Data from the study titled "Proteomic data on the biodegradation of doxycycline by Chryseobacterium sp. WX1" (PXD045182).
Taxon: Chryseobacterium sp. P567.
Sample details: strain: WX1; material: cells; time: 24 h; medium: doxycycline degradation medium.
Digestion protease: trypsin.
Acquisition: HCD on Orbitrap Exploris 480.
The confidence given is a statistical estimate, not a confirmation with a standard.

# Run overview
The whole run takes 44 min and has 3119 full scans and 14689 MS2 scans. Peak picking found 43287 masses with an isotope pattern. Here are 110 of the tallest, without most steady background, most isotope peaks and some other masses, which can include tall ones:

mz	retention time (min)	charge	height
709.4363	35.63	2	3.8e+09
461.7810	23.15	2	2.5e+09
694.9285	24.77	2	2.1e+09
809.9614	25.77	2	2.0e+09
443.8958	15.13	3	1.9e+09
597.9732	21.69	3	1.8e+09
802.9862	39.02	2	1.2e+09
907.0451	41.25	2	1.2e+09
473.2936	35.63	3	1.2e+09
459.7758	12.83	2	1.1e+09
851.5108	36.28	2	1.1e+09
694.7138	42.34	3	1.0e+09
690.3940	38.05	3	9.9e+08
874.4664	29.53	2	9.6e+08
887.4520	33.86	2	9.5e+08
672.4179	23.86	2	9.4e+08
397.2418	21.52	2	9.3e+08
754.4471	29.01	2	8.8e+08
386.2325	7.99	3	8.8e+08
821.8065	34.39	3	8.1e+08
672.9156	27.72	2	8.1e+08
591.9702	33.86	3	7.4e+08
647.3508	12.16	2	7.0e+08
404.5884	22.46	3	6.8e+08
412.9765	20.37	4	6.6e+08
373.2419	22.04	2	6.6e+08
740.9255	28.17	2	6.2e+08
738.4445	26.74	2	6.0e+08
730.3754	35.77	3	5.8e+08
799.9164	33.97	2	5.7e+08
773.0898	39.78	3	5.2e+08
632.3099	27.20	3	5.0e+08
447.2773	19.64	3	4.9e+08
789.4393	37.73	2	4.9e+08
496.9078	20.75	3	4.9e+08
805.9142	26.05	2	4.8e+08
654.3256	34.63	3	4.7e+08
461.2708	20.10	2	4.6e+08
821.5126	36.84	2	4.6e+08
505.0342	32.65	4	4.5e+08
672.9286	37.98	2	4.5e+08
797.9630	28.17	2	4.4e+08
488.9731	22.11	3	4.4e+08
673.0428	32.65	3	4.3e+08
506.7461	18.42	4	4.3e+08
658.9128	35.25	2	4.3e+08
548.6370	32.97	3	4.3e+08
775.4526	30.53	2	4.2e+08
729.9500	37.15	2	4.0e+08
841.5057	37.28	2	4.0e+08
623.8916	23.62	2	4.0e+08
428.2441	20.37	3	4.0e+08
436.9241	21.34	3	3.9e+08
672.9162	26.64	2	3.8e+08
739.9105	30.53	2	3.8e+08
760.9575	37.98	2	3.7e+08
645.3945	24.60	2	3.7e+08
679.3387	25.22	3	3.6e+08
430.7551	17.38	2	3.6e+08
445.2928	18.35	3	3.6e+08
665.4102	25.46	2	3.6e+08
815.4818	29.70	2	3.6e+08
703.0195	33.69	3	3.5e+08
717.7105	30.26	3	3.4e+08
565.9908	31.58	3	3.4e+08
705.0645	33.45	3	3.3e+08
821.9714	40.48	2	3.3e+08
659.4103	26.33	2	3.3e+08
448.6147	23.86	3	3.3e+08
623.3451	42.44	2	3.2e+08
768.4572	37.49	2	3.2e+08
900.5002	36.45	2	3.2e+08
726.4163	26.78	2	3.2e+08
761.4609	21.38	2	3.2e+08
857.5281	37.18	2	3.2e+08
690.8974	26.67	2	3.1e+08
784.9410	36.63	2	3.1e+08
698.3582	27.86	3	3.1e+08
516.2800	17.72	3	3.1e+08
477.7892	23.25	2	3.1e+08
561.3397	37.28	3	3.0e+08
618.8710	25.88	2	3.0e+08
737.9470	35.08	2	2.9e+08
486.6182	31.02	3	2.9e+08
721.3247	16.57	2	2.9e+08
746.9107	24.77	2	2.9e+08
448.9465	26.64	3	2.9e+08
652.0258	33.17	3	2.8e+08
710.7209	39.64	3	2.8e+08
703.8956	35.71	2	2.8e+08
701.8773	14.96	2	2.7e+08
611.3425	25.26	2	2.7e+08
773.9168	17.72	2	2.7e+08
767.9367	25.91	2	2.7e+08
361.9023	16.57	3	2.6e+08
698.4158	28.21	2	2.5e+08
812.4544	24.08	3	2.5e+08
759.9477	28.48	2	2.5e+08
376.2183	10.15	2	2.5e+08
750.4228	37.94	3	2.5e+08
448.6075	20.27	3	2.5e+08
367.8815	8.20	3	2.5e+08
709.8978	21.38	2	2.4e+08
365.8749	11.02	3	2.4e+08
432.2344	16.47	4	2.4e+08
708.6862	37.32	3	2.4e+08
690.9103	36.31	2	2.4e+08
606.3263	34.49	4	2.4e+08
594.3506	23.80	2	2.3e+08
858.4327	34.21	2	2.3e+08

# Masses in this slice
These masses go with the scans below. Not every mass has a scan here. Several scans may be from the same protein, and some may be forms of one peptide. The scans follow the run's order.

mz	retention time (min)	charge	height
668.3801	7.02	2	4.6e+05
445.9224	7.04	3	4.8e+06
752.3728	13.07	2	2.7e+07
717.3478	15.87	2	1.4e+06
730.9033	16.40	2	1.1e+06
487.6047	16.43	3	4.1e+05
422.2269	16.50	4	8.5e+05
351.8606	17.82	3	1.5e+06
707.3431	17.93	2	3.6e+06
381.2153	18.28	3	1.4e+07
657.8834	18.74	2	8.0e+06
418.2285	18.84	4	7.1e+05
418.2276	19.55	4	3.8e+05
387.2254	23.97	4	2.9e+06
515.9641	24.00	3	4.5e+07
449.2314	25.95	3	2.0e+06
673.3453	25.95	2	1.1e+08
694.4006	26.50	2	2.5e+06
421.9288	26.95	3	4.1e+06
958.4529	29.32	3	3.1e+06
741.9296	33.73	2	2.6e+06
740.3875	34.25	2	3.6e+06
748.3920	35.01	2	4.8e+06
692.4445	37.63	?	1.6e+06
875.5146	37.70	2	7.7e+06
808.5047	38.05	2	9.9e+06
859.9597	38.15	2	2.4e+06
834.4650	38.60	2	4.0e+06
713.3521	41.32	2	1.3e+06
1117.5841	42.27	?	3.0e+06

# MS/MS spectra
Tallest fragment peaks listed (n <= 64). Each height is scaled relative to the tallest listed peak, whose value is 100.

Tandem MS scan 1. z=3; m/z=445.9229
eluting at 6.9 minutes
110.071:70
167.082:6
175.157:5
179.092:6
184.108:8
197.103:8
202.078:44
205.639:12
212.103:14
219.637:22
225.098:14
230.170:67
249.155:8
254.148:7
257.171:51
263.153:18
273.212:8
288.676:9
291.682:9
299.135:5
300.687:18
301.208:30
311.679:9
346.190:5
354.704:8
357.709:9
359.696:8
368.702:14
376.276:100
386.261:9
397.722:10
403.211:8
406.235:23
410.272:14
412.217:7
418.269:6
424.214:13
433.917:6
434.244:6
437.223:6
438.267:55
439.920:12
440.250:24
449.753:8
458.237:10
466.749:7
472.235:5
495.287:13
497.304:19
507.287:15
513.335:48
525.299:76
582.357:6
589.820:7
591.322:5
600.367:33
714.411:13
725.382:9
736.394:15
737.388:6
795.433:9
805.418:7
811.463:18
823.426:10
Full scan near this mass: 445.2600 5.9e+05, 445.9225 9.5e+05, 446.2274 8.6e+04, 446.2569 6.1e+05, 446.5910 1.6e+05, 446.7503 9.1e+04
Assignment: (tmt)-AHSPNSHK(tmt)
Confidence: 99%
Not ruled out: -
Protein: Uracil-DNA glycosylase (ung, A0A411DIX4, Chryseobacterium indologenes)
Labelled peaks: 110.07: imm H, 184.11: internal-PN-CO, 197.10: internal-HS-CO, 212.10: internal-PN, 219.64: b2^2, 225.10: internal-HS, 230.17: cleaved tag, 254.15: b3-H2O^2, 257.17: y2^2, 263.15: b3^2, 273.21: a1, 291.68: y3-H2O^2, 299.14: internal-SPN, 300.69: y3^2, 301.21: b1, 311.68: b4^2, 357.71: y4^2, 359.70: b5-H2O^2, 368.70: b5^2, 376.28: y1, 397.72: y5-NH3^2, 403.21: b6-H2O^2, 406.24: y5^2, 410.27: a2, 412.22: b6^2, 438.27: b2, 439.92: p-H2O^3, 440.25: p-NH3^3, 449.75: y6^2, 472.24: b7-NH3^2, 497.30: a3, 507.29: b3-H2O, 513.34: y2, 525.30: b3, 582.36: y3-H2O, 600.37: y3, 714.41: y4, 736.39: b5, 795.43: a6, 805.42: b6-H2O, 811.46: y5, 823.43: b6

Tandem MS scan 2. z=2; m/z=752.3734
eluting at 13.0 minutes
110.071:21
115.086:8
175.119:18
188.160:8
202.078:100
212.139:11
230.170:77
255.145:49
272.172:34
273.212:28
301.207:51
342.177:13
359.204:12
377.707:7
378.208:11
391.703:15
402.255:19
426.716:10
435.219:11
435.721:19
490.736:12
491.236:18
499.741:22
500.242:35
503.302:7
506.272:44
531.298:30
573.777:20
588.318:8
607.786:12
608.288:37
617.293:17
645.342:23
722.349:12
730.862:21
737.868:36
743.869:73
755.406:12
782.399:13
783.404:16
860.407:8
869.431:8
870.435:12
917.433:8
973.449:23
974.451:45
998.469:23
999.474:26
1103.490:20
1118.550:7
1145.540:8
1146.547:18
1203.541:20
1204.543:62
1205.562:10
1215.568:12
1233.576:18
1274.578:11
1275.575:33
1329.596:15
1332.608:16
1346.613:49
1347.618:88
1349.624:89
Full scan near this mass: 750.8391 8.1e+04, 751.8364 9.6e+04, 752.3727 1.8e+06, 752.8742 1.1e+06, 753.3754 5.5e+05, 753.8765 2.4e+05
Assignment: (tmt)-ATEGGHSEFSPR
Confidence: 99%
Not ruled out: -
Protein: Glucokinase (EU348_16205, A0A411DQJ4, Chryseobacterium indologenes)
Labelled peaks: 110.07: imm H, 175.12: y1, 230.17: cleaved tag, 255.15: y2-NH3, 272.17: y2, 273.21: a1, 301.21: b1, 342.18: y3-NH3, 359.20: y3, 391.70: b6^2, 402.26: b2, 435.22: b7^2, 490.74: b8-H2O^2, 499.74: b8^2, 503.30: a3, 506.27: y4, 531.30: b3, 588.32: b4, 607.79: b10-H2O^2, 645.34: b5, 722.35: y6, 782.40: b6, 869.43: b7, 973.45: y9, 998.47: b8, 999.47: b8 isotope, 1145.54: b9, 1203.54: y11

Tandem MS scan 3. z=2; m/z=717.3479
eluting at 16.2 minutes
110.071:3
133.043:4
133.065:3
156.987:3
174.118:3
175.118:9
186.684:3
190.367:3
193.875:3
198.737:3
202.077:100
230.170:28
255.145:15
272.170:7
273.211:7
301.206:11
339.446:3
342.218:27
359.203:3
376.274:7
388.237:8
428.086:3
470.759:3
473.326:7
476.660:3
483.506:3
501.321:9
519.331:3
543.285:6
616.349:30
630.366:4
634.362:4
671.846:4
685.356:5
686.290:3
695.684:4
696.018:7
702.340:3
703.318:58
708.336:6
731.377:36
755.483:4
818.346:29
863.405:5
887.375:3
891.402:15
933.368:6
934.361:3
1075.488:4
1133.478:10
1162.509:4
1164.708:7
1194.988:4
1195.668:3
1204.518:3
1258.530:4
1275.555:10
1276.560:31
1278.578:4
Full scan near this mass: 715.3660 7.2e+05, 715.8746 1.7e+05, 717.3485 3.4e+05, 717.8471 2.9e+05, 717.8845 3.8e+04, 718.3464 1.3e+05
Assignment: (tmt)-ASLN(deam)N(deam)C(cam)PSSPR
Confidence: 99%
Not ruled out: -
Protein: Large ribosomal subunit protein uL22 (rplV, A0A0N0ZX59, Chryseobacterium indologenes)
Labelled peaks: 133.04: imm C(cam), 175.12: y1, 230.17: cleaved tag, 255.15: y2-NH3, 272.17: y2, 273.21: a1, 301.21: b1, 359.20: y3, 388.24: b2, 473.33: a3, 501.32: b3, 543.29: y5, 616.35: b4, 686.29: y6-NH3, 703.32: y6, 708.34: p-H2O^2, 731.38: b5, 818.35: y7, 863.41: a6, 891.40: b6, 933.37: y8, 1075.49: b8, 1133.48: y10, 1162.51: b9

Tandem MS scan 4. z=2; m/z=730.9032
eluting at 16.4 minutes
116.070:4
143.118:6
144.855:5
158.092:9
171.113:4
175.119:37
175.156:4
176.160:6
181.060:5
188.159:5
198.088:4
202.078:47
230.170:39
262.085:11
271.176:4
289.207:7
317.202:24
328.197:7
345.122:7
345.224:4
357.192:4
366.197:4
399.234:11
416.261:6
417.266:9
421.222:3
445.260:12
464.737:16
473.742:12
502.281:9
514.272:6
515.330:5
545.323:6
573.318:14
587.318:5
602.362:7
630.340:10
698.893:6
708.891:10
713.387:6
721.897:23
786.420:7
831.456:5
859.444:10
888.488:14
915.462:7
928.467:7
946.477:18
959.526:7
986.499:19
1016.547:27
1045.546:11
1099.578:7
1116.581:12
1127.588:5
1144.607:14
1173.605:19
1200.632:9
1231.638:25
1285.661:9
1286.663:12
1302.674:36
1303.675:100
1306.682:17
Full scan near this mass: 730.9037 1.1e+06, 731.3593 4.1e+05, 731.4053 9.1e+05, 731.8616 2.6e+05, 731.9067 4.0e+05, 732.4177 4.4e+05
Assignment: (tmt)-SQGAGTQSVAGIR
Confidence: 99%
Not ruled out: -
Protein: PIG-L family deacetylase (EG352_07990, A0AAD1DV21, Chryseobacterium indologenes)
Labelled peaks: 143.12: internal-VA-CO, 158.09: y1-NH3, 171.11: internal-VA, 175.12: y1, 230.17: cleaved tag, 271.18: y2-NH3, 289.21: a1, 317.20: b1, 328.20: y3-NH3, 345.22: y3, 399.23: y4-NH3, 416.26: y4, 417.27: a2, 445.26: b2, 502.28: b3, 515.33: y5, 545.32: a4, 573.32: b4, 602.36: y6, 630.34: b5, 721.90: p-H2O^2, 831.46: a7, 859.44: b7, 888.49: y9, 928.47: b8-H2O, 946.48: b8, 959.53: y10, 1016.55: y11, 1045.55: b9, 1116.58: b10, 1127.59: y12-NH3, 1144.61: y12, 1173.61: b11

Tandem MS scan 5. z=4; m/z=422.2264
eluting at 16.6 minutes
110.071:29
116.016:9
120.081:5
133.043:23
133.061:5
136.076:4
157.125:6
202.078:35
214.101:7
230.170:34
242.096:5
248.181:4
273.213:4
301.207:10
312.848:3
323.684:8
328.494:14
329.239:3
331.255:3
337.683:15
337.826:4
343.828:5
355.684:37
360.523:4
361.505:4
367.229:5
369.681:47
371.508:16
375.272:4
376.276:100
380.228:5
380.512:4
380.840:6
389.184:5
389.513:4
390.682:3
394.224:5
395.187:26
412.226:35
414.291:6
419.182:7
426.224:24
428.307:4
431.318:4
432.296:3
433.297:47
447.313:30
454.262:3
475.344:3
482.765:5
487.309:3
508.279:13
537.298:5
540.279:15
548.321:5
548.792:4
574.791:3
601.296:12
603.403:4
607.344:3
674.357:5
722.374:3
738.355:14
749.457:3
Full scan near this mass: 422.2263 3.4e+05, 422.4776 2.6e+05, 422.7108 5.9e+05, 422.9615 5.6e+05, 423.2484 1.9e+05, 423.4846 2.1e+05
Assignment: (tmt)-HSM(ox)HIIDC(cam)AK(tmt)
Confidence: 99%
Not ruled out: -
Protein: Probable transaldolase (fsa, A0A1Z3W122, Chryseobacterium indologenes)
Labelled peaks: 110.07: imm H, 133.04: imm C(cam), 230.17: cleaved tag, 360.52: b7^3, 367.23: b1, 369.68: b4^2, 376.28: y1, 426.22: b5^2, 447.31: y2, 454.26: b2, 482.77: b6^2, 537.30: b3-CH4SO, 540.28: b7^2, 601.30: b3, 607.34: y3, 674.36: b4-CH4SO, 722.37: y4, 738.36: b4

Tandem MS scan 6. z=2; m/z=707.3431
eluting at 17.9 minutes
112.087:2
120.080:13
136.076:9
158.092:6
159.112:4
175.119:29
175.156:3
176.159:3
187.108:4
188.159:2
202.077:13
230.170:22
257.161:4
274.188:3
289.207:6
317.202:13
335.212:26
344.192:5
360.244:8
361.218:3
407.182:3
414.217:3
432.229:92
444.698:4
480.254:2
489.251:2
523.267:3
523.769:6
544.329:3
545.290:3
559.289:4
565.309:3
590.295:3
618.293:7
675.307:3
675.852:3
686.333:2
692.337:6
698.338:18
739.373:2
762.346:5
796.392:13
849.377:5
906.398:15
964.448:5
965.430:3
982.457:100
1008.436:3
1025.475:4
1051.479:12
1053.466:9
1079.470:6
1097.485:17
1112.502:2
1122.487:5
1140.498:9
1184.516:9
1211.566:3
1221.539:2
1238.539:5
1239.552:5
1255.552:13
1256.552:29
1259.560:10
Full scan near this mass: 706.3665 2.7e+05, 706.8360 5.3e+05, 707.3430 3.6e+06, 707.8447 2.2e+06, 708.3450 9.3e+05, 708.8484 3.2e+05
Assignment: (tmt)-SN(deam)GEGSSGFSVR
Confidence: 99%
Not ruled out: -
Protein: TonB-dependent receptor (EU348_07005, A0A411DKP0, Chryseobacterium indologenes)
Labelled peaks: 112.09: imm R-NH3, 120.08: imm F, 158.09: y1-NH3, 159.11: internal-SV-CO, 175.12: y1, 187.11: internal-SV, 230.17: cleaved tag, 257.16: y2-NH3, 274.19: y2, 289.21: a1, 317.20: b1, 344.19: y3-NH3, 361.22: y3, 414.22: b2-H2O, 432.23: b2, 489.25: b3, 565.31: y5, 590.30: a4, 618.29: b4, 675.31: b5, 698.34: p-H2O^2, 739.37: y7, 762.35: b6, 796.39: y8, 849.38: b7, 906.40: b8, 964.45: y10-H2O, 965.43: y10-NH3, 982.46: y10, 1025.48: a9, 1053.47: b9, 1079.47: y11-H2O, 1097.49: y11, 1112.50: a10, 1122.49: b10-H2O, 1140.50: b10

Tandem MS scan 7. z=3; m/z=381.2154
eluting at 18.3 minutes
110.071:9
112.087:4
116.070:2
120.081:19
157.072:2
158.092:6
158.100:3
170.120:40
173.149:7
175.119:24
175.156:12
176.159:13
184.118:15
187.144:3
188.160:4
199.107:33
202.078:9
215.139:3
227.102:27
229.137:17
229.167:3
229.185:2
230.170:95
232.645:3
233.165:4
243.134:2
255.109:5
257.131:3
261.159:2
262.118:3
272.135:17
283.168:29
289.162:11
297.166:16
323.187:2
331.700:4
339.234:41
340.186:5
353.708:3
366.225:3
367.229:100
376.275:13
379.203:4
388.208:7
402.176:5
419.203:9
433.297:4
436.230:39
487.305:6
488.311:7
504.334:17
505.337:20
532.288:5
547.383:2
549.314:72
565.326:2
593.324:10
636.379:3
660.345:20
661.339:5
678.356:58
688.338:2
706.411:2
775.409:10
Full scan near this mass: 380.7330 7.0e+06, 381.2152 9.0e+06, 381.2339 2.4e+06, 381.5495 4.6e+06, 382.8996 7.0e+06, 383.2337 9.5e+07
Assignment: (tmt)-HPELFNR
Confidence: 99%
Not ruled out: -
Protein: Phospholipase (EU348_16685, A0A411DQT8, Chryseobacterium indologenes)
Labelled peaks: 110.07: imm H, 112.09: imm R-NH3, 120.08: imm F, 158.09: y1-NH3, 175.12: y1, 184.12: b1^2, 199.11: internal-PE-CO, 215.14: internal-EL-CO, 227.10: internal-PE, 230.17: cleaved tag, 232.65: b2^2, 233.17: internal-LF-CO, 243.13: internal-EL, 261.16: internal-LF, 262.12: internal-FN, 272.14: y2-NH3, 289.16: y2, 297.17: b3^2, 339.23: a1, 340.19: internal-PEL, 353.71: b4^2, 367.23: b1, 379.20: y6-H2O^2, 388.21: y6^2, 419.20: y3-NH3, 436.23: y3, 532.29: y4-NH3, 549.31: y4, 565.33: a3, 593.32: b3, 660.35: y5-H2O, 678.36: y5, 706.41: b4, 775.41: y6

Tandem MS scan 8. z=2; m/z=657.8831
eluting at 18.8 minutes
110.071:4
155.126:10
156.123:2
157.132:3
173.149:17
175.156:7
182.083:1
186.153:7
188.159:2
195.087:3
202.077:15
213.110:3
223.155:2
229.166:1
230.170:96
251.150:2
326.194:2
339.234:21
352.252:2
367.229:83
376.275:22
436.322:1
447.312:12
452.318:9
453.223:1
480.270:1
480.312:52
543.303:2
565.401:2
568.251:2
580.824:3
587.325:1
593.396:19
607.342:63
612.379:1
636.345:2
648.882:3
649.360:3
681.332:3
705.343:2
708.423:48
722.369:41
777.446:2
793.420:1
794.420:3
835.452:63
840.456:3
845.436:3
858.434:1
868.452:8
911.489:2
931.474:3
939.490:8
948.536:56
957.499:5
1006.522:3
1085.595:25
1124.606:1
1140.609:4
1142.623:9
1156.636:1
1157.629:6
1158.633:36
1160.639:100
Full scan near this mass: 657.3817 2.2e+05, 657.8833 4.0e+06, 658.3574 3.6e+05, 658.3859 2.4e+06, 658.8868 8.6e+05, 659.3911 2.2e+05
Compared with scan 5, the neutral mass is about 371.12 Da lighter. Recurring here: that scan's b1, y1, y2, y3 and y4.
Assignment: (tmt)-HIIDC(cam)AK(tmt)
Confidence: 99%
Not ruled out: -
Protein: Probable transaldolase (fsa, A0A1Z3W122, Chryseobacterium indologenes)
Labelled peaks: 110.07: imm H, 230.17: cleaved tag, 339.23: a1, 367.23: b1, 376.28: y1, 447.31: y2, 452.32: a2, 480.31: b2, 565.40: a3, 593.40: b3, 607.34: y3, 648.88: p-H2O^2, 705.34: y4-NH3, 708.42: b4, 722.37: y4, 835.45: y5, 840.46: a5, 868.45: b5, 911.49: a6, 939.49: b6, 948.54: y6

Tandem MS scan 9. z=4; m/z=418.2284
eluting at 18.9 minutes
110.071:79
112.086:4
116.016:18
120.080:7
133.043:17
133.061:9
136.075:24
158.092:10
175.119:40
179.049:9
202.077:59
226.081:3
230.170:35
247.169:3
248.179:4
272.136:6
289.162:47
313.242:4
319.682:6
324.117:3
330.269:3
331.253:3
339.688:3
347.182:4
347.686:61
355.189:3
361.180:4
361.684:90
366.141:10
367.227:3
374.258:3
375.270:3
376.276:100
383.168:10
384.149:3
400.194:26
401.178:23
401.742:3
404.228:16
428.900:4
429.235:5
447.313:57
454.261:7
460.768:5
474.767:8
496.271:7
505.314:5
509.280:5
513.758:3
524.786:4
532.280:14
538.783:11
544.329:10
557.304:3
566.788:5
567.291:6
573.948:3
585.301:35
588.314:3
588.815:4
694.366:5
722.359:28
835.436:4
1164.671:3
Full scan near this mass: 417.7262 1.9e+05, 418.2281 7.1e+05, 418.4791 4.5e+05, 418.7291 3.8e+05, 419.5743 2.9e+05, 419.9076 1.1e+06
Against scan 5, this peptide measures about 15.99 Da lighter. Recurring here: scan 5's b1, b2, y1 and y2. Moved by the same mass, divided by the ion's charge: scan 5's b3 to 585.30, b4 to 722.36, b4^2 to 361.68, b6^2 to 474.77, b7^2 to 532.28.
Assignment: (tmt)-HSMHIIDC(cam)AK(tmt)
Confidence: 99%
Not ruled out: -
Protein: Probable transaldolase (fsa, A0A1Z3W122, Chryseobacterium indologenes)
Labelled peaks: 110.07: imm H, 133.04: imm C(cam), 230.17: cleaved tag, 355.19: b7^3, 361.68: b4^2, 367.23: b1, 376.28: y1, 447.31: y2, 454.26: b2, 474.77: b6^2, 532.28: b7^2, 557.30: a3, 567.29: b3-H2O, 585.30: b3, 694.37: a4, 722.36: b4, 835.44: b5

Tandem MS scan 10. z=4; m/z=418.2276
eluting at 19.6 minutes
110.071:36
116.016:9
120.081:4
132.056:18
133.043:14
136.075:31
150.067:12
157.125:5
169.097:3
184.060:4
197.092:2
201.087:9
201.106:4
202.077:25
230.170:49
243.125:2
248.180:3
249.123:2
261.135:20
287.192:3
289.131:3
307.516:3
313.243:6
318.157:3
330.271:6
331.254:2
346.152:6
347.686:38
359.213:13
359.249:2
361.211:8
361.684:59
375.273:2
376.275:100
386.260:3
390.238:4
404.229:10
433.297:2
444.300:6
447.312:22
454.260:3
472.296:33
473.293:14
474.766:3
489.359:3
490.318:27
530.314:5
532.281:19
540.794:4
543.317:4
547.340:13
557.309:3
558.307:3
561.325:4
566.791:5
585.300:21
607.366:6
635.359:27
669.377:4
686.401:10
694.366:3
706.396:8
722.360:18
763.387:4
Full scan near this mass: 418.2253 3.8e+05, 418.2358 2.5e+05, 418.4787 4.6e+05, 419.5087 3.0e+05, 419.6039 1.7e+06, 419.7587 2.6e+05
The same precursor as scan 9. Recurring here: that scan's b2, b3, b4, b4^2, b6^2, b7^2, y1 and y2.
Assignment: (tmt)-HSMHIIDC(cam)AK(tmt)
Confidence: 98%
Not ruled out: -
Protein: Probable transaldolase (fsa, A0A1Z3W122, Chryseobacterium indologenes)
Labelled peaks: 110.07: imm H, 133.04: imm C(cam), 230.17: cleaved tag, 359.25: y1-NH3, 361.68: b4^2, 376.28: y1, 447.31: y2, 454.26: b2, 474.77: b6^2, 532.28: b7^2, 557.31: a3, 585.30: b3, 694.37: a4, 722.36: b4

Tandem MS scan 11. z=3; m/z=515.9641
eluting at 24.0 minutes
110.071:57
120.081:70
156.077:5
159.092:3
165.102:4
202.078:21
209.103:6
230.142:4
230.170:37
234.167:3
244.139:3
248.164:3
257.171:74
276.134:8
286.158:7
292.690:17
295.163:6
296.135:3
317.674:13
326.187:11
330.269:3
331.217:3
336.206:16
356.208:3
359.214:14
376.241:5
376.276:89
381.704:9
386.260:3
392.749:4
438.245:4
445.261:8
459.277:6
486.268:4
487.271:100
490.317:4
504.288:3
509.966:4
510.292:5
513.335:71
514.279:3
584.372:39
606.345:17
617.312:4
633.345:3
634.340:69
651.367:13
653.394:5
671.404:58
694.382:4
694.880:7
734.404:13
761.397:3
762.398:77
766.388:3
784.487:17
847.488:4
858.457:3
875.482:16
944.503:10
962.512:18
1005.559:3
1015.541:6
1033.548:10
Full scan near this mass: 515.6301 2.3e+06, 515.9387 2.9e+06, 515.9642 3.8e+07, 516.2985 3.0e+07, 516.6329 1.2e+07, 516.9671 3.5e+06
Assignment: (tmt)-EQFQLSAHK(tmt)
Confidence: 99%
Not ruled out: -
Protein: Small ribosomal subunit protein uS10 (rpsJ, A0A0N0ZUR8, Chryseobacterium indologenes)
Labelled peaks: 110.07: imm H, 120.08: imm F, 209.10: internal-AH, 230.17: cleaved tag, 257.17: y2^2, 276.13: internal-QF, 292.69: y3^2, 296.14: internal-SAH, 331.22: a1, 336.21: y4^2, 359.21: b1, 376.28: y1, 392.75: y5^2, 459.28: a2, 487.27: b2, 509.97: p-H2O^3, 510.29: p-NH3^3, 513.34: y2, 584.37: y3, 606.35: a3, 617.31: b3-NH3, 634.34: b3, 653.39: y4-H2O, 671.40: y4, 734.40: a4, 762.40: b4, 784.49: y5, 847.49: a5, 858.46: b5-NH3, 875.48: b5, 944.50: b6-H2O, 962.51: b6, 1005.56: a7, 1015.54: b7-H2O, 1033.55: b7

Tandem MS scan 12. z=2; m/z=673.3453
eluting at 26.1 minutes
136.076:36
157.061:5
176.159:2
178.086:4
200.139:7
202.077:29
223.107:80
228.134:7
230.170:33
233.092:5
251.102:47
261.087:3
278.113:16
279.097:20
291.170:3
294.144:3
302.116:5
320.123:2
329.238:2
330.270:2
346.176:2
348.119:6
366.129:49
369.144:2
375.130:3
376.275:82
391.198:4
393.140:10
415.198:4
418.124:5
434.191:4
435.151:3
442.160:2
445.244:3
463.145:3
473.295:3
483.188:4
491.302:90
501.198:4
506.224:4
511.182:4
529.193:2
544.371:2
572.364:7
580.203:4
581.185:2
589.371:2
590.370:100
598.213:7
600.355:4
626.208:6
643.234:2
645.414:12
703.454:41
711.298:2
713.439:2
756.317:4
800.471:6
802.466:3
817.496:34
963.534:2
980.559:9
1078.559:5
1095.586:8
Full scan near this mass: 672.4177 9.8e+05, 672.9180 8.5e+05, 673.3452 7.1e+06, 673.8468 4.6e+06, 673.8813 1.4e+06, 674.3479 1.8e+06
Assignment: SYDYNLVDK(tmt)
Confidence: 99%
Not ruled out: -
Protein: Small ribosomal subunit protein uS10 (rpsJ, A0A0N0ZUR8, Chryseobacterium indologenes)
Labelled peaks: 136.08: imm Y, 200.14: internal-NL-CO, 223.11: a2, 228.13: internal-NL, 230.17: cleaved tag, 233.09: b2-H2O, 251.10: b2, 278.11: internal-YN, 279.10: internal-YD, 348.12: b3-H2O, 366.13: b3, 376.28: y1, 391.20: internal-YNL, 393.14: internal-DYN, 442.16: internal-YDY, 473.30: y2-H2O, 491.30: y2, 501.20: a4, 506.22: internal-DYNL, 511.18: b4-H2O, 529.19: b4, 572.36: y3-H2O, 590.37: y3, 626.21: b5-NH3, 643.23: b5, 703.45: y4, 756.32: b6, 800.47: y5-NH3, 817.50: y5, 963.53: y6-NH3, 980.56: y6, 1078.56: y7-NH3, 1095.59: y7

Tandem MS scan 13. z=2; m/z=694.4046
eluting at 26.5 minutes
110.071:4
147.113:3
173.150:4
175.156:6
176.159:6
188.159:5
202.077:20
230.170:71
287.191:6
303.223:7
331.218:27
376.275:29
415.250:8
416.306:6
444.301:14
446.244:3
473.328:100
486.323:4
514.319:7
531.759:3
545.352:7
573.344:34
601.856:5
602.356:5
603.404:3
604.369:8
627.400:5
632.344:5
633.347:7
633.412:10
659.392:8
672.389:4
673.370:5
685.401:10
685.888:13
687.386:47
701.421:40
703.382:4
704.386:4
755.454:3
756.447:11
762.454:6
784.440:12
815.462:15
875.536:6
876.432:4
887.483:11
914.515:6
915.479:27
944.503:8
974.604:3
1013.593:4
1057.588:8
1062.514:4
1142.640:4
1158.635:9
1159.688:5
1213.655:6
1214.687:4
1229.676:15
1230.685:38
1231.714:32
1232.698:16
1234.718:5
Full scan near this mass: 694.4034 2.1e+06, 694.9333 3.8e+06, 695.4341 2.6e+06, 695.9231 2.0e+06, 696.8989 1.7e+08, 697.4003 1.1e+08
Assignment: (tmt)-TLENPMPK(tmt)
Confidence: 99%
Not ruled out: -
Protein: 5'-nucleotidase SurE (surE, A0A411DS38, Chryseobacterium indologenes)
Labelled peaks: 230.17: cleaved tag, 303.22: a1, 331.22: b1, 376.28: y1, 416.31: a2, 444.30: b2, 473.33: y2, 545.35: a3, 573.34: b3, 604.37: y3, 659.39: a4, 685.40: p-H2O^2, 685.89: p-NH3^2, 687.39: b4, 701.42: y4, 784.44: b5, 815.46: y5, 887.48: a6, 915.48: b6, 944.50: y6, 1057.59: y7
Probably co-isolated: (tmt)-GQVLEGTVK(tmt), 2+, precursor 694.93. Ions: 415.25: b2, 514.32: b3, 627.40: b4, 633.41: y4, 756.45: b5, 762.45: y5, 875.54: y6, 914.52: b7, 974.60: y7

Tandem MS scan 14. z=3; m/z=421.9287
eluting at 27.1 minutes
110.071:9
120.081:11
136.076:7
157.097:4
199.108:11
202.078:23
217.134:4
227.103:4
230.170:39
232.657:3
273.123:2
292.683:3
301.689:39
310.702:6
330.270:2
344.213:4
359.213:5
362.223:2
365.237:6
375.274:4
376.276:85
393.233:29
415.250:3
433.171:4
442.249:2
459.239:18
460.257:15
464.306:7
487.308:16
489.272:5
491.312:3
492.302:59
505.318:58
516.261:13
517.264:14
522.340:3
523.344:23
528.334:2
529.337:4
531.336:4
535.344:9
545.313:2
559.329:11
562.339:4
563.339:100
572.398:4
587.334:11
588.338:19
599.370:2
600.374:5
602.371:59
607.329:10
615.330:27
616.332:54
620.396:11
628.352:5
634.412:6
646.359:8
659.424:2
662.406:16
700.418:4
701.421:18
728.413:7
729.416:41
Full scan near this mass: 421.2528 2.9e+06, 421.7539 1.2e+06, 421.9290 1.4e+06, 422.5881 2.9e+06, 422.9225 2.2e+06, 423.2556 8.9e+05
Assignment: none found

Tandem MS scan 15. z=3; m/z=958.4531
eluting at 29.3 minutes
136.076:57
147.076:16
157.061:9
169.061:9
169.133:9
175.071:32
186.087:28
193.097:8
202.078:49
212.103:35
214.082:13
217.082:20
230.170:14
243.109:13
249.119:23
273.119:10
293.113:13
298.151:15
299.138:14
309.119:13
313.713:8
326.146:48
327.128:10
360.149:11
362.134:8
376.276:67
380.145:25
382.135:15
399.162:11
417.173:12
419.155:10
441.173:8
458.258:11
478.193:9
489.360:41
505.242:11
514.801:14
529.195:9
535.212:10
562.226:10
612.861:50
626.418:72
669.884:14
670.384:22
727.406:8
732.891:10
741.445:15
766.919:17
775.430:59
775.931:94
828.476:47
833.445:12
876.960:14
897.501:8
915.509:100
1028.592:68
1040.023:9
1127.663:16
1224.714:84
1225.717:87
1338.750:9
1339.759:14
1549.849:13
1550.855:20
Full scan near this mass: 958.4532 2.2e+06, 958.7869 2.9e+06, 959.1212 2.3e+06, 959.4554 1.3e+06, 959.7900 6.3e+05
Assignment: SSGQGYSEYYSDPNNPVLSSDHLK(tmt)
Confidence: 99%
Not ruled out: -
Protein: CocE/NonD family hydrolase (EU348_04825, A0A411DJI7, Chryseobacterium indologenes)
Labelled peaks: 136.08: imm Y, 147.08: a2, 157.06: b2-H2O, 175.07: b2, 186.09: internal-GQ, 212.10: internal-PN, 214.08: b3-H2O, 217.08: internal-SE, 230.17: cleaved tag, 243.11: internal-GQG, 273.12: internal-SGQ, 293.11: internal-EY, 313.71: y3^2, 326.15: internal-PNN, 327.13: internal-DPN, 360.15: b4, 362.13: internal-YSE-H2O, 376.28: y1, 380.15: internal-YSE, 399.16: b5-H2O, 417.17: b5, 441.17: internal-DPNN, 458.26: y6^2, 489.36: y2, 514.80: y7^2, 529.20: internal-YYSD, 562.23: b6-H2O, 612.86: y9^2, 626.42: y3, 669.88: y10^2, 670.38: y10^2 isotope, 741.45: y4, 766.92: y12-NH3^2, 775.43: y12^2, 775.93: y12^2 isotope, 828.48: y5, 897.50: y6-H2O, 915.51: y6, 1028.59: y7, 1127.66: y8, 1224.71: y9, 1225.72: y9 isotope, 1338.75: y10, 1339.76: y10 isotope, 1549.85: y12, 1550.86: y12 isotope

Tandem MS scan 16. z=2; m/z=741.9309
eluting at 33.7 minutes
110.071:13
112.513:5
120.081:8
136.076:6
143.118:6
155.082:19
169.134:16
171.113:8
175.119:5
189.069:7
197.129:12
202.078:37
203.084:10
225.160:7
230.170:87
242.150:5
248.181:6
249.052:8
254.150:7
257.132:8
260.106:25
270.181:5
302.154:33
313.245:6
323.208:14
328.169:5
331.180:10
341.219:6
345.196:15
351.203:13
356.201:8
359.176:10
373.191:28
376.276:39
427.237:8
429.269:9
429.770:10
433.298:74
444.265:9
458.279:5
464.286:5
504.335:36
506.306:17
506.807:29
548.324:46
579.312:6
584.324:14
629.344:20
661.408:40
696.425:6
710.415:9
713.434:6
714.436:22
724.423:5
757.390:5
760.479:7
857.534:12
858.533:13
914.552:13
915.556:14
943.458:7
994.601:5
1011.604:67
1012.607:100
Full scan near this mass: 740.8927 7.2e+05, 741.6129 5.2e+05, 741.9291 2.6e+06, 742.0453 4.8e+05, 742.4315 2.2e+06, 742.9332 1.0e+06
Assignment: LGMAVPGPVLDGK(tmt)
Confidence: 99%
Not ruled out: -
Protein: Glucokinase (EU348_16205, A0A411DQJ4, Chryseobacterium indologenes)
Labelled peaks: 143.12: a2, 171.11: b2, 230.17: cleaved tag, 254.15: internal-VPG, 260.11: internal-GMA, 302.15: b3, 345.20: a4, 351.20: internal-VPGP, 359.18: internal-GMAV, 373.19: b4, 376.28: y1, 429.27: y6^2, 433.30: y2, 464.29: internal-PGPVL, 506.31: y8^2, 548.32: y3, 579.31: internal-PGPVLD, 661.41: y4, 760.48: y5, 857.53: y6, 858.53: y6 isotope, 914.55: y7, 915.56: y7 isotope, 1011.60: y8

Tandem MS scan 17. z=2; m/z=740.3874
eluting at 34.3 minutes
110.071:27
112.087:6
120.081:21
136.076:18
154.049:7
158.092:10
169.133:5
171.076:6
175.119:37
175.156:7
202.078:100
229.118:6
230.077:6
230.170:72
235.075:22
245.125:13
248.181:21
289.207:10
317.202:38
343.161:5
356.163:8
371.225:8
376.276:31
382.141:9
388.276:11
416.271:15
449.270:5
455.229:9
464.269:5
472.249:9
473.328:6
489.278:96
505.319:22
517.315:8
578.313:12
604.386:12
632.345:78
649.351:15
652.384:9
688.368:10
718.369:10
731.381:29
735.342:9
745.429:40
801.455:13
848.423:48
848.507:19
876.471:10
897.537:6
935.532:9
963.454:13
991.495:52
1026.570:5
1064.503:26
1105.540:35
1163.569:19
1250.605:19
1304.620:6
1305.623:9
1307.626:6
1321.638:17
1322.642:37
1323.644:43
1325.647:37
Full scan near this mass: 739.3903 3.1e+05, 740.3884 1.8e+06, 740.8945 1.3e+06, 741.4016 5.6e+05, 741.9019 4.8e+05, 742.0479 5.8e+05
Assignment: (tmt)-SVTDIMDNISR
Confidence: 99%
Not ruled out: -
Protein: AraC family transcriptional regulator (EU348_07915, A0A411DLD3, Chryseobacterium indologenes)
Labelled peaks: 112.09: imm R-NH3, 158.09: y1-NH3, 175.12: y1, 229.12: internal-DI, 230.08: internal-DN, 230.17: cleaved tag, 245.13: y2-NH3, 289.21: a1, 317.20: b1, 343.16: internal-DNI, 388.28: a2, 416.27: b2, 472.25: y4-NH3, 489.28: y4, 517.32: b3, 632.35: b4, 731.38: p-H2O^2, 735.34: y6, 745.43: b5, 848.42: y7, 876.47: b6, 963.45: y8, 991.50: b7, 1064.50: y9, 1105.54: b8, 1163.57: y10

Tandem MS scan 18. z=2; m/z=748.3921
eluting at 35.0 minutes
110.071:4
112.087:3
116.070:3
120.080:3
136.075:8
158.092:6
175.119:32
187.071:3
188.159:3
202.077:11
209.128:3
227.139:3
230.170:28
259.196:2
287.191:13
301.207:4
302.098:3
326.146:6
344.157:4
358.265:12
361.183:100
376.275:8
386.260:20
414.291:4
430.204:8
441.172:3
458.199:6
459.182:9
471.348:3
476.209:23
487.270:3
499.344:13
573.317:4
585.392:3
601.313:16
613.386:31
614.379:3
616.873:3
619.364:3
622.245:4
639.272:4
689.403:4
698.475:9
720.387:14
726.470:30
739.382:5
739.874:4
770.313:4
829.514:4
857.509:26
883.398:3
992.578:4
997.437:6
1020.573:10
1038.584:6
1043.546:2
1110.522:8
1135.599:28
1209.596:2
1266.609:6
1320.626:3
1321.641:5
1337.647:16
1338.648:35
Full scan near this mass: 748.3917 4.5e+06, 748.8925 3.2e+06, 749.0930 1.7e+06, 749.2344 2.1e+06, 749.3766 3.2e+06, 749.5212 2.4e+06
Assignment: (tmt)-GVLNLMYN(deam)GER
Confidence: 99%
Not ruled out: -
Protein: PIG-L family deacetylase (EG352_07990, A0AAD1DV21, Chryseobacterium indologenes)
Labelled peaks: 112.09: imm R-NH3, 136.08: imm Y, 158.09: y1-NH3, 175.12: y1, 187.07: internal-GE, 230.17: cleaved tag, 259.20: a1, 287.19: b1, 302.10: internal-N(deam)GE, 344.16: y3-NH3, 358.27: a2, 361.18: y3, 386.26: b2, 458.20: y4-H2O, 459.18: y4-NH3, 471.35: a3, 476.21: y4, 499.34: b3, 585.39: a4, 613.39: b4, 622.25: y5-NH3, 639.27: y5, 698.48: a5, 726.47: b5, 739.38: p-H2O^2, 739.87: p-NH3^2, 770.31: y6, 829.51: a6, 857.51: b6, 883.40: y7, 992.58: a7, 997.44: y8, 1020.57: b7, 1110.52: y9, 1135.60: b8, 1209.60: y10

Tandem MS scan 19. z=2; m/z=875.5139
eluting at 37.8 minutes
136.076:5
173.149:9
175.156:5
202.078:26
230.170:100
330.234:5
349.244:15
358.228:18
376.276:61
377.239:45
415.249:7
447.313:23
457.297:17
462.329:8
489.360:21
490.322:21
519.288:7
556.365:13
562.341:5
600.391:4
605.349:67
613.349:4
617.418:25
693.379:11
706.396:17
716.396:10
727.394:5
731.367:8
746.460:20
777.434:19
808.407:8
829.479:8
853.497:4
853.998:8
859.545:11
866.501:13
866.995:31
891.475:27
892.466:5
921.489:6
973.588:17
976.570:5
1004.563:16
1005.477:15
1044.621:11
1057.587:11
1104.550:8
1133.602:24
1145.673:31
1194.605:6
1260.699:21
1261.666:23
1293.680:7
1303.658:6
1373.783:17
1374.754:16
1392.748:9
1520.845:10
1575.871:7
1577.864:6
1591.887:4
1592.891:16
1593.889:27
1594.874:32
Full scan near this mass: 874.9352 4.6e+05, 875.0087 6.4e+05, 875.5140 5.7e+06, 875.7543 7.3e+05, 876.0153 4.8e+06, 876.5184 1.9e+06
Assignment: (tmt)-FIDTANLEQIK(tmt)
Confidence: 99%
Not ruled out: -
Protein: Probable transaldolase (fsa, A0A1Z3W122, Chryseobacterium indologenes)
Labelled peaks: 230.17: cleaved tag, 349.24: a1, 376.28: y1, 377.24: b1, 462.33: a2, 489.36: y2, 490.32: b2, 600.39: y3-NH3, 605.35: b3, 617.42: y3, 706.40: b4, 746.46: y4, 777.43: b5, 859.55: y5, 866.50: p-H2O^2, 867.00: p-NH3^2, 891.48: b6, 973.59: y6, 976.57: a7, 1004.56: b7, 1044.62: y7, 1133.60: b8, 1145.67: y8, 1260.70: y9, 1261.67: b9, 1373.78: y10, 1374.75: b10

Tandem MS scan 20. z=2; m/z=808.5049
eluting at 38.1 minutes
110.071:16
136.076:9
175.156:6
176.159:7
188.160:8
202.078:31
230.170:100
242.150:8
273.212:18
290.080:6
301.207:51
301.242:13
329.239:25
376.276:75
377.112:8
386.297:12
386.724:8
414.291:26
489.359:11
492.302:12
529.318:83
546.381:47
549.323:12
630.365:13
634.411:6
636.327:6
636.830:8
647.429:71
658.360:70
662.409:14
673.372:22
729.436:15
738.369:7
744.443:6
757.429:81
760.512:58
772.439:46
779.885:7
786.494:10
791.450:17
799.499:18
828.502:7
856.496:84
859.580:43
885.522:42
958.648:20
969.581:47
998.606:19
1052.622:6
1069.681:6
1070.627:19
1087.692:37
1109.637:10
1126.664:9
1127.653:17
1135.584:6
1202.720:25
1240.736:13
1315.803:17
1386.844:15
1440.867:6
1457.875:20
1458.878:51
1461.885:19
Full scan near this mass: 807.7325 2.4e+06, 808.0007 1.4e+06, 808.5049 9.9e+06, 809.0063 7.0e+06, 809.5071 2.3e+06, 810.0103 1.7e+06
Assignment: (tmt)-AIDEVVITGIK(tmt)
Confidence: 99%
Not ruled out: -
Protein: TonB-dependent receptor (EU348_07005, A0A411DKP0, Chryseobacterium indologenes)
Labelled peaks: 230.17: cleaved tag, 273.21: a1, 301.21: b1, 376.28: y1, 386.30: a2, 414.29: b2, 489.36: y2, 529.32: b3, 546.38: y3, 630.37: a4, 647.43: y4, 658.36: b4, 729.44: a5, 757.43: b5, 760.51: y5, 799.50: p-H2O^2, 828.50: a6, 856.50: b6, 859.58: y6, 958.65: y7, 969.58: b7, 1052.62: b8-H2O, 1069.68: y8-H2O, 1070.63: b8, 1087.69: y8, 1109.64: b9-H2O, 1127.65: b9, 1202.72: y9, 1240.74: b10, 1315.80: y10

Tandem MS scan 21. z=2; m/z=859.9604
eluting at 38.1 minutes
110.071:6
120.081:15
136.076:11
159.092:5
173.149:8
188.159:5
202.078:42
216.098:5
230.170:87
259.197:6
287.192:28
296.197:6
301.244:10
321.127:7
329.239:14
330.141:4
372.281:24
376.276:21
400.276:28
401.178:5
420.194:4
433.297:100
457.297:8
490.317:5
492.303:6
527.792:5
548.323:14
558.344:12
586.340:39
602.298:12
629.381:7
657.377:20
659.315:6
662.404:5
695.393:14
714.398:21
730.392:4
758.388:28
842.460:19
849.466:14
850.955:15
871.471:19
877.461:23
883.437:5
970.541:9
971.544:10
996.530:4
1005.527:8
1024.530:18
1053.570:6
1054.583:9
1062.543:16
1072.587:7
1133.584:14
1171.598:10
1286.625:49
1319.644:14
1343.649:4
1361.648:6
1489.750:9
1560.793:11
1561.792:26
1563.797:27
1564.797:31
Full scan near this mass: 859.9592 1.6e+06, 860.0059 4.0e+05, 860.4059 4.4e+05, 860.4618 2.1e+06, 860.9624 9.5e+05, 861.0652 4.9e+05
Assignment: (tmt)-GLGEAGYFFDGK(tmt)
Confidence: 99%
Not ruled out: -
Protein: Glucokinase (EU348_16205, A0A411DQJ4, Chryseobacterium indologenes)
Labelled peaks: 120.08: imm F, 136.08: imm Y, 230.17: cleaved tag, 259.20: a1, 287.19: b1, 372.28: a2, 376.28: y1, 400.28: b2, 433.30: y2, 457.30: b3, 548.32: y3, 558.34: a4, 586.34: b4, 629.38: a5, 657.38: b5, 695.39: y4, 714.40: b6, 842.46: y5, 849.47: a7, 850.96: p-H2O^2, 877.46: b7, 996.53: a8, 1005.53: y6, 1024.53: b8, 1062.54: y7, 1133.58: y8, 1171.60: b9, 1286.63: b10, 1319.64: y10, 1343.65: b11

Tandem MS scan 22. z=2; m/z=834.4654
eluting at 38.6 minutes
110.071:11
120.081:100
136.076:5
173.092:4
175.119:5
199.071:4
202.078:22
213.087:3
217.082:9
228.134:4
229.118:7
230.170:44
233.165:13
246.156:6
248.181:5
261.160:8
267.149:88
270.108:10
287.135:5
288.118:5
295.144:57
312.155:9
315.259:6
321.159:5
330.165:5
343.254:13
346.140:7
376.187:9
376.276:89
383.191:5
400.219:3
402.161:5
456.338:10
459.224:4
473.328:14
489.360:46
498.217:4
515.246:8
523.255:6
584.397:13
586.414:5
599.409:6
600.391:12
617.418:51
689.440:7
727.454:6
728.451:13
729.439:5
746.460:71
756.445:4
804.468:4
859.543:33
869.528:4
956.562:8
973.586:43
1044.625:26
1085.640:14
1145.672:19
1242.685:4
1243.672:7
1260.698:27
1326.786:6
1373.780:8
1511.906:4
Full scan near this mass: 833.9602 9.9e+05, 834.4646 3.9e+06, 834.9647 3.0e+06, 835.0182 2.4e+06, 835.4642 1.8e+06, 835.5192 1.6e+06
Compared with scan 19, the neutral mass is about 82.10 Da lighter. Recurring here: that scan's y3, y4, y5, y6, y7, y8, y9 and y10. Shifted by that mass: scan 19's b1 to 295.14 (b2 here), b3 to 523.26 (b4 here).
Assignment: FFIDTANLEQIK(tmt)
Confidence: 99%
Not ruled out: -
Protein: Probable transaldolase (fsa, A0A1Z3W122, Chryseobacterium indologenes)
Labelled peaks: 120.08: imm F, 173.09: internal-TA, 199.07: internal-DT-H2O, 217.08: internal-DT, 228.13: internal-NL, 229.12: internal-ID, 230.17: cleaved tag, 233.17: internal-FI-CO, 261.16: internal-FI, 267.15: a2, 270.11: internal-DTA-H2O, 287.14: internal-TAN, 288.12: internal-DTA, 295.14: b2, 312.16: internal-IDT-H2O, 330.17: internal-IDT, 376.19: internal-FID, 376.28: y1, 400.22: internal-TANL, 402.16: internal-DTAN, 489.36: y2, 523.26: b4, 599.41: y3-H2O, 600.39: y3-NH3, 617.42: y3, 728.45: y4-H2O, 729.44: y4-NH3, 746.46: y4, 859.54: y5, 956.56: y6-NH3, 973.59: y6, 1044.63: y7, 1145.67: y8, 1242.69: y9-H2O, 1243.67: y9-NH3, 1260.70: y9, 1373.78: y10

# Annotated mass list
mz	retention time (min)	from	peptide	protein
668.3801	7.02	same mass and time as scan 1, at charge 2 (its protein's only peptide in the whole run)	(tmt)-AHSPNSHK(tmt)	ung (rests on one peptide)
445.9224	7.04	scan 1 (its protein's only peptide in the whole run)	(tmt)-AHSPNSHK(tmt)	ung (rests on one peptide)
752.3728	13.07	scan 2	(tmt)-ATEGGHSEFSPR	Glucokinase (A0A411DQJ4)
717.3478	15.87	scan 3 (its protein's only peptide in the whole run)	(tmt)-ASLN(deam)N(deam)C(cam)PSSPR	rplV (rests on one peptide)
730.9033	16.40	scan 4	(tmt)-SQGAGTQSVAGIR	PIG-L family deacetylase (A0AAD1DV21)
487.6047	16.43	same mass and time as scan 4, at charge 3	(tmt)-SQGAGTQSVAGIR	PIG-L family deacetylase (A0AAD1DV21)
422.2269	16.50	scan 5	(tmt)-HSM(ox)HIIDC(cam)AK(tmt)	fsa
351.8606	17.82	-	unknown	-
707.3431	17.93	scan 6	(tmt)-SN(deam)GEGSSGFSVR	TonB-dependent receptor (A0A411DKP0)
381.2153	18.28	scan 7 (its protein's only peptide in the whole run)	(tmt)-HPELFNR	Phospholipase (A0A411DQT8) (rests on one peptide)
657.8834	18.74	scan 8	(tmt)-HIIDC(cam)AK(tmt)	fsa
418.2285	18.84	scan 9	(tmt)-HSMHIIDC(cam)AK(tmt)	fsa
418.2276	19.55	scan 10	(tmt)-HSMHIIDC(cam)AK(tmt)	fsa
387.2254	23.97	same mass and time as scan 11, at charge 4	(tmt)-EQFQLSAHK(tmt)	rpsJ
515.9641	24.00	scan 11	(tmt)-EQFQLSAHK(tmt)	rpsJ
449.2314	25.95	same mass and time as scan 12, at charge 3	SYDYNLVDK(tmt)	rpsJ
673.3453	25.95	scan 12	SYDYNLVDK(tmt)	rpsJ
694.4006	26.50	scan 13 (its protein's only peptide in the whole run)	(tmt)-TLENPMPK(tmt)	surE (rests on one peptide)
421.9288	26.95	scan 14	unknown	-
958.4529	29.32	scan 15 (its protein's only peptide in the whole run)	SSGQGYSEYYSDPNNPVLSSDHLK(tmt)	CocE/NonD family hydrolase (A0A411DJI7) (rests on one peptide)
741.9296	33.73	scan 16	LGMAVPGPVLDGK(tmt)	Glucokinase (A0A411DQJ4)
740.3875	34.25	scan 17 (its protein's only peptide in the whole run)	(tmt)-SVTDIMDNISR	AraC family transcriptional regulator (A0A411DLD3) (rests on one peptide)
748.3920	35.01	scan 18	(tmt)-GVLNLMYN(deam)GER	PIG-L family deacetylase (A0AAD1DV21)
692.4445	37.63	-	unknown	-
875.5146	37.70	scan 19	(tmt)-FIDTANLEQIK(tmt)	fsa
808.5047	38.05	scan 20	(tmt)-AIDEVVITGIK(tmt)	TonB-dependent receptor (A0A411DKP0)
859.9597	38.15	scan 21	(tmt)-GLGEAGYFFDGK(tmt)	Glucokinase (A0A411DQJ4)
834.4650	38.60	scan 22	FFIDTANLEQIK(tmt)	fsa
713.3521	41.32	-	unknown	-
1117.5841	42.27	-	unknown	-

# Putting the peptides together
- Scans 2, 16 and 21: 3 peptides of Glucokinase (EU348_16205, A0A411DQJ4, Chryseobacterium indologenes). These scans cover residues 81-93, 160-171 and 177-188 of its 349 residues.
- Scans 4 and 18: 2 peptides of PIG-L family deacetylase (EG352_07990, A0AAD1DV21, Chryseobacterium indologenes). These scans cover residues 250-262 and 527-537 of its 834 residues.
- Scans 5, 8, 9, 10, 19 and 22: 4 peptides of Probable transaldolase (fsa, A0A1Z3W122, Chryseobacterium indologenes). These scans cover residues 3-14 and 171-180 of its 217 residues.
- Scans 6 and 20: 2 peptides of TonB-dependent receptor (EU348_07005, A0A411DKP0, Chryseobacterium indologenes). These scans cover residues 111-121 and 165-176 of its 776 residues.
- Scans 11 and 12: 2 peptides of Small ribosomal subunit protein uS10 (rpsJ, A0A0N0ZUR8, Chryseobacterium indologenes). These scans cover residues 11-19 and 62-70 of its 101 residues.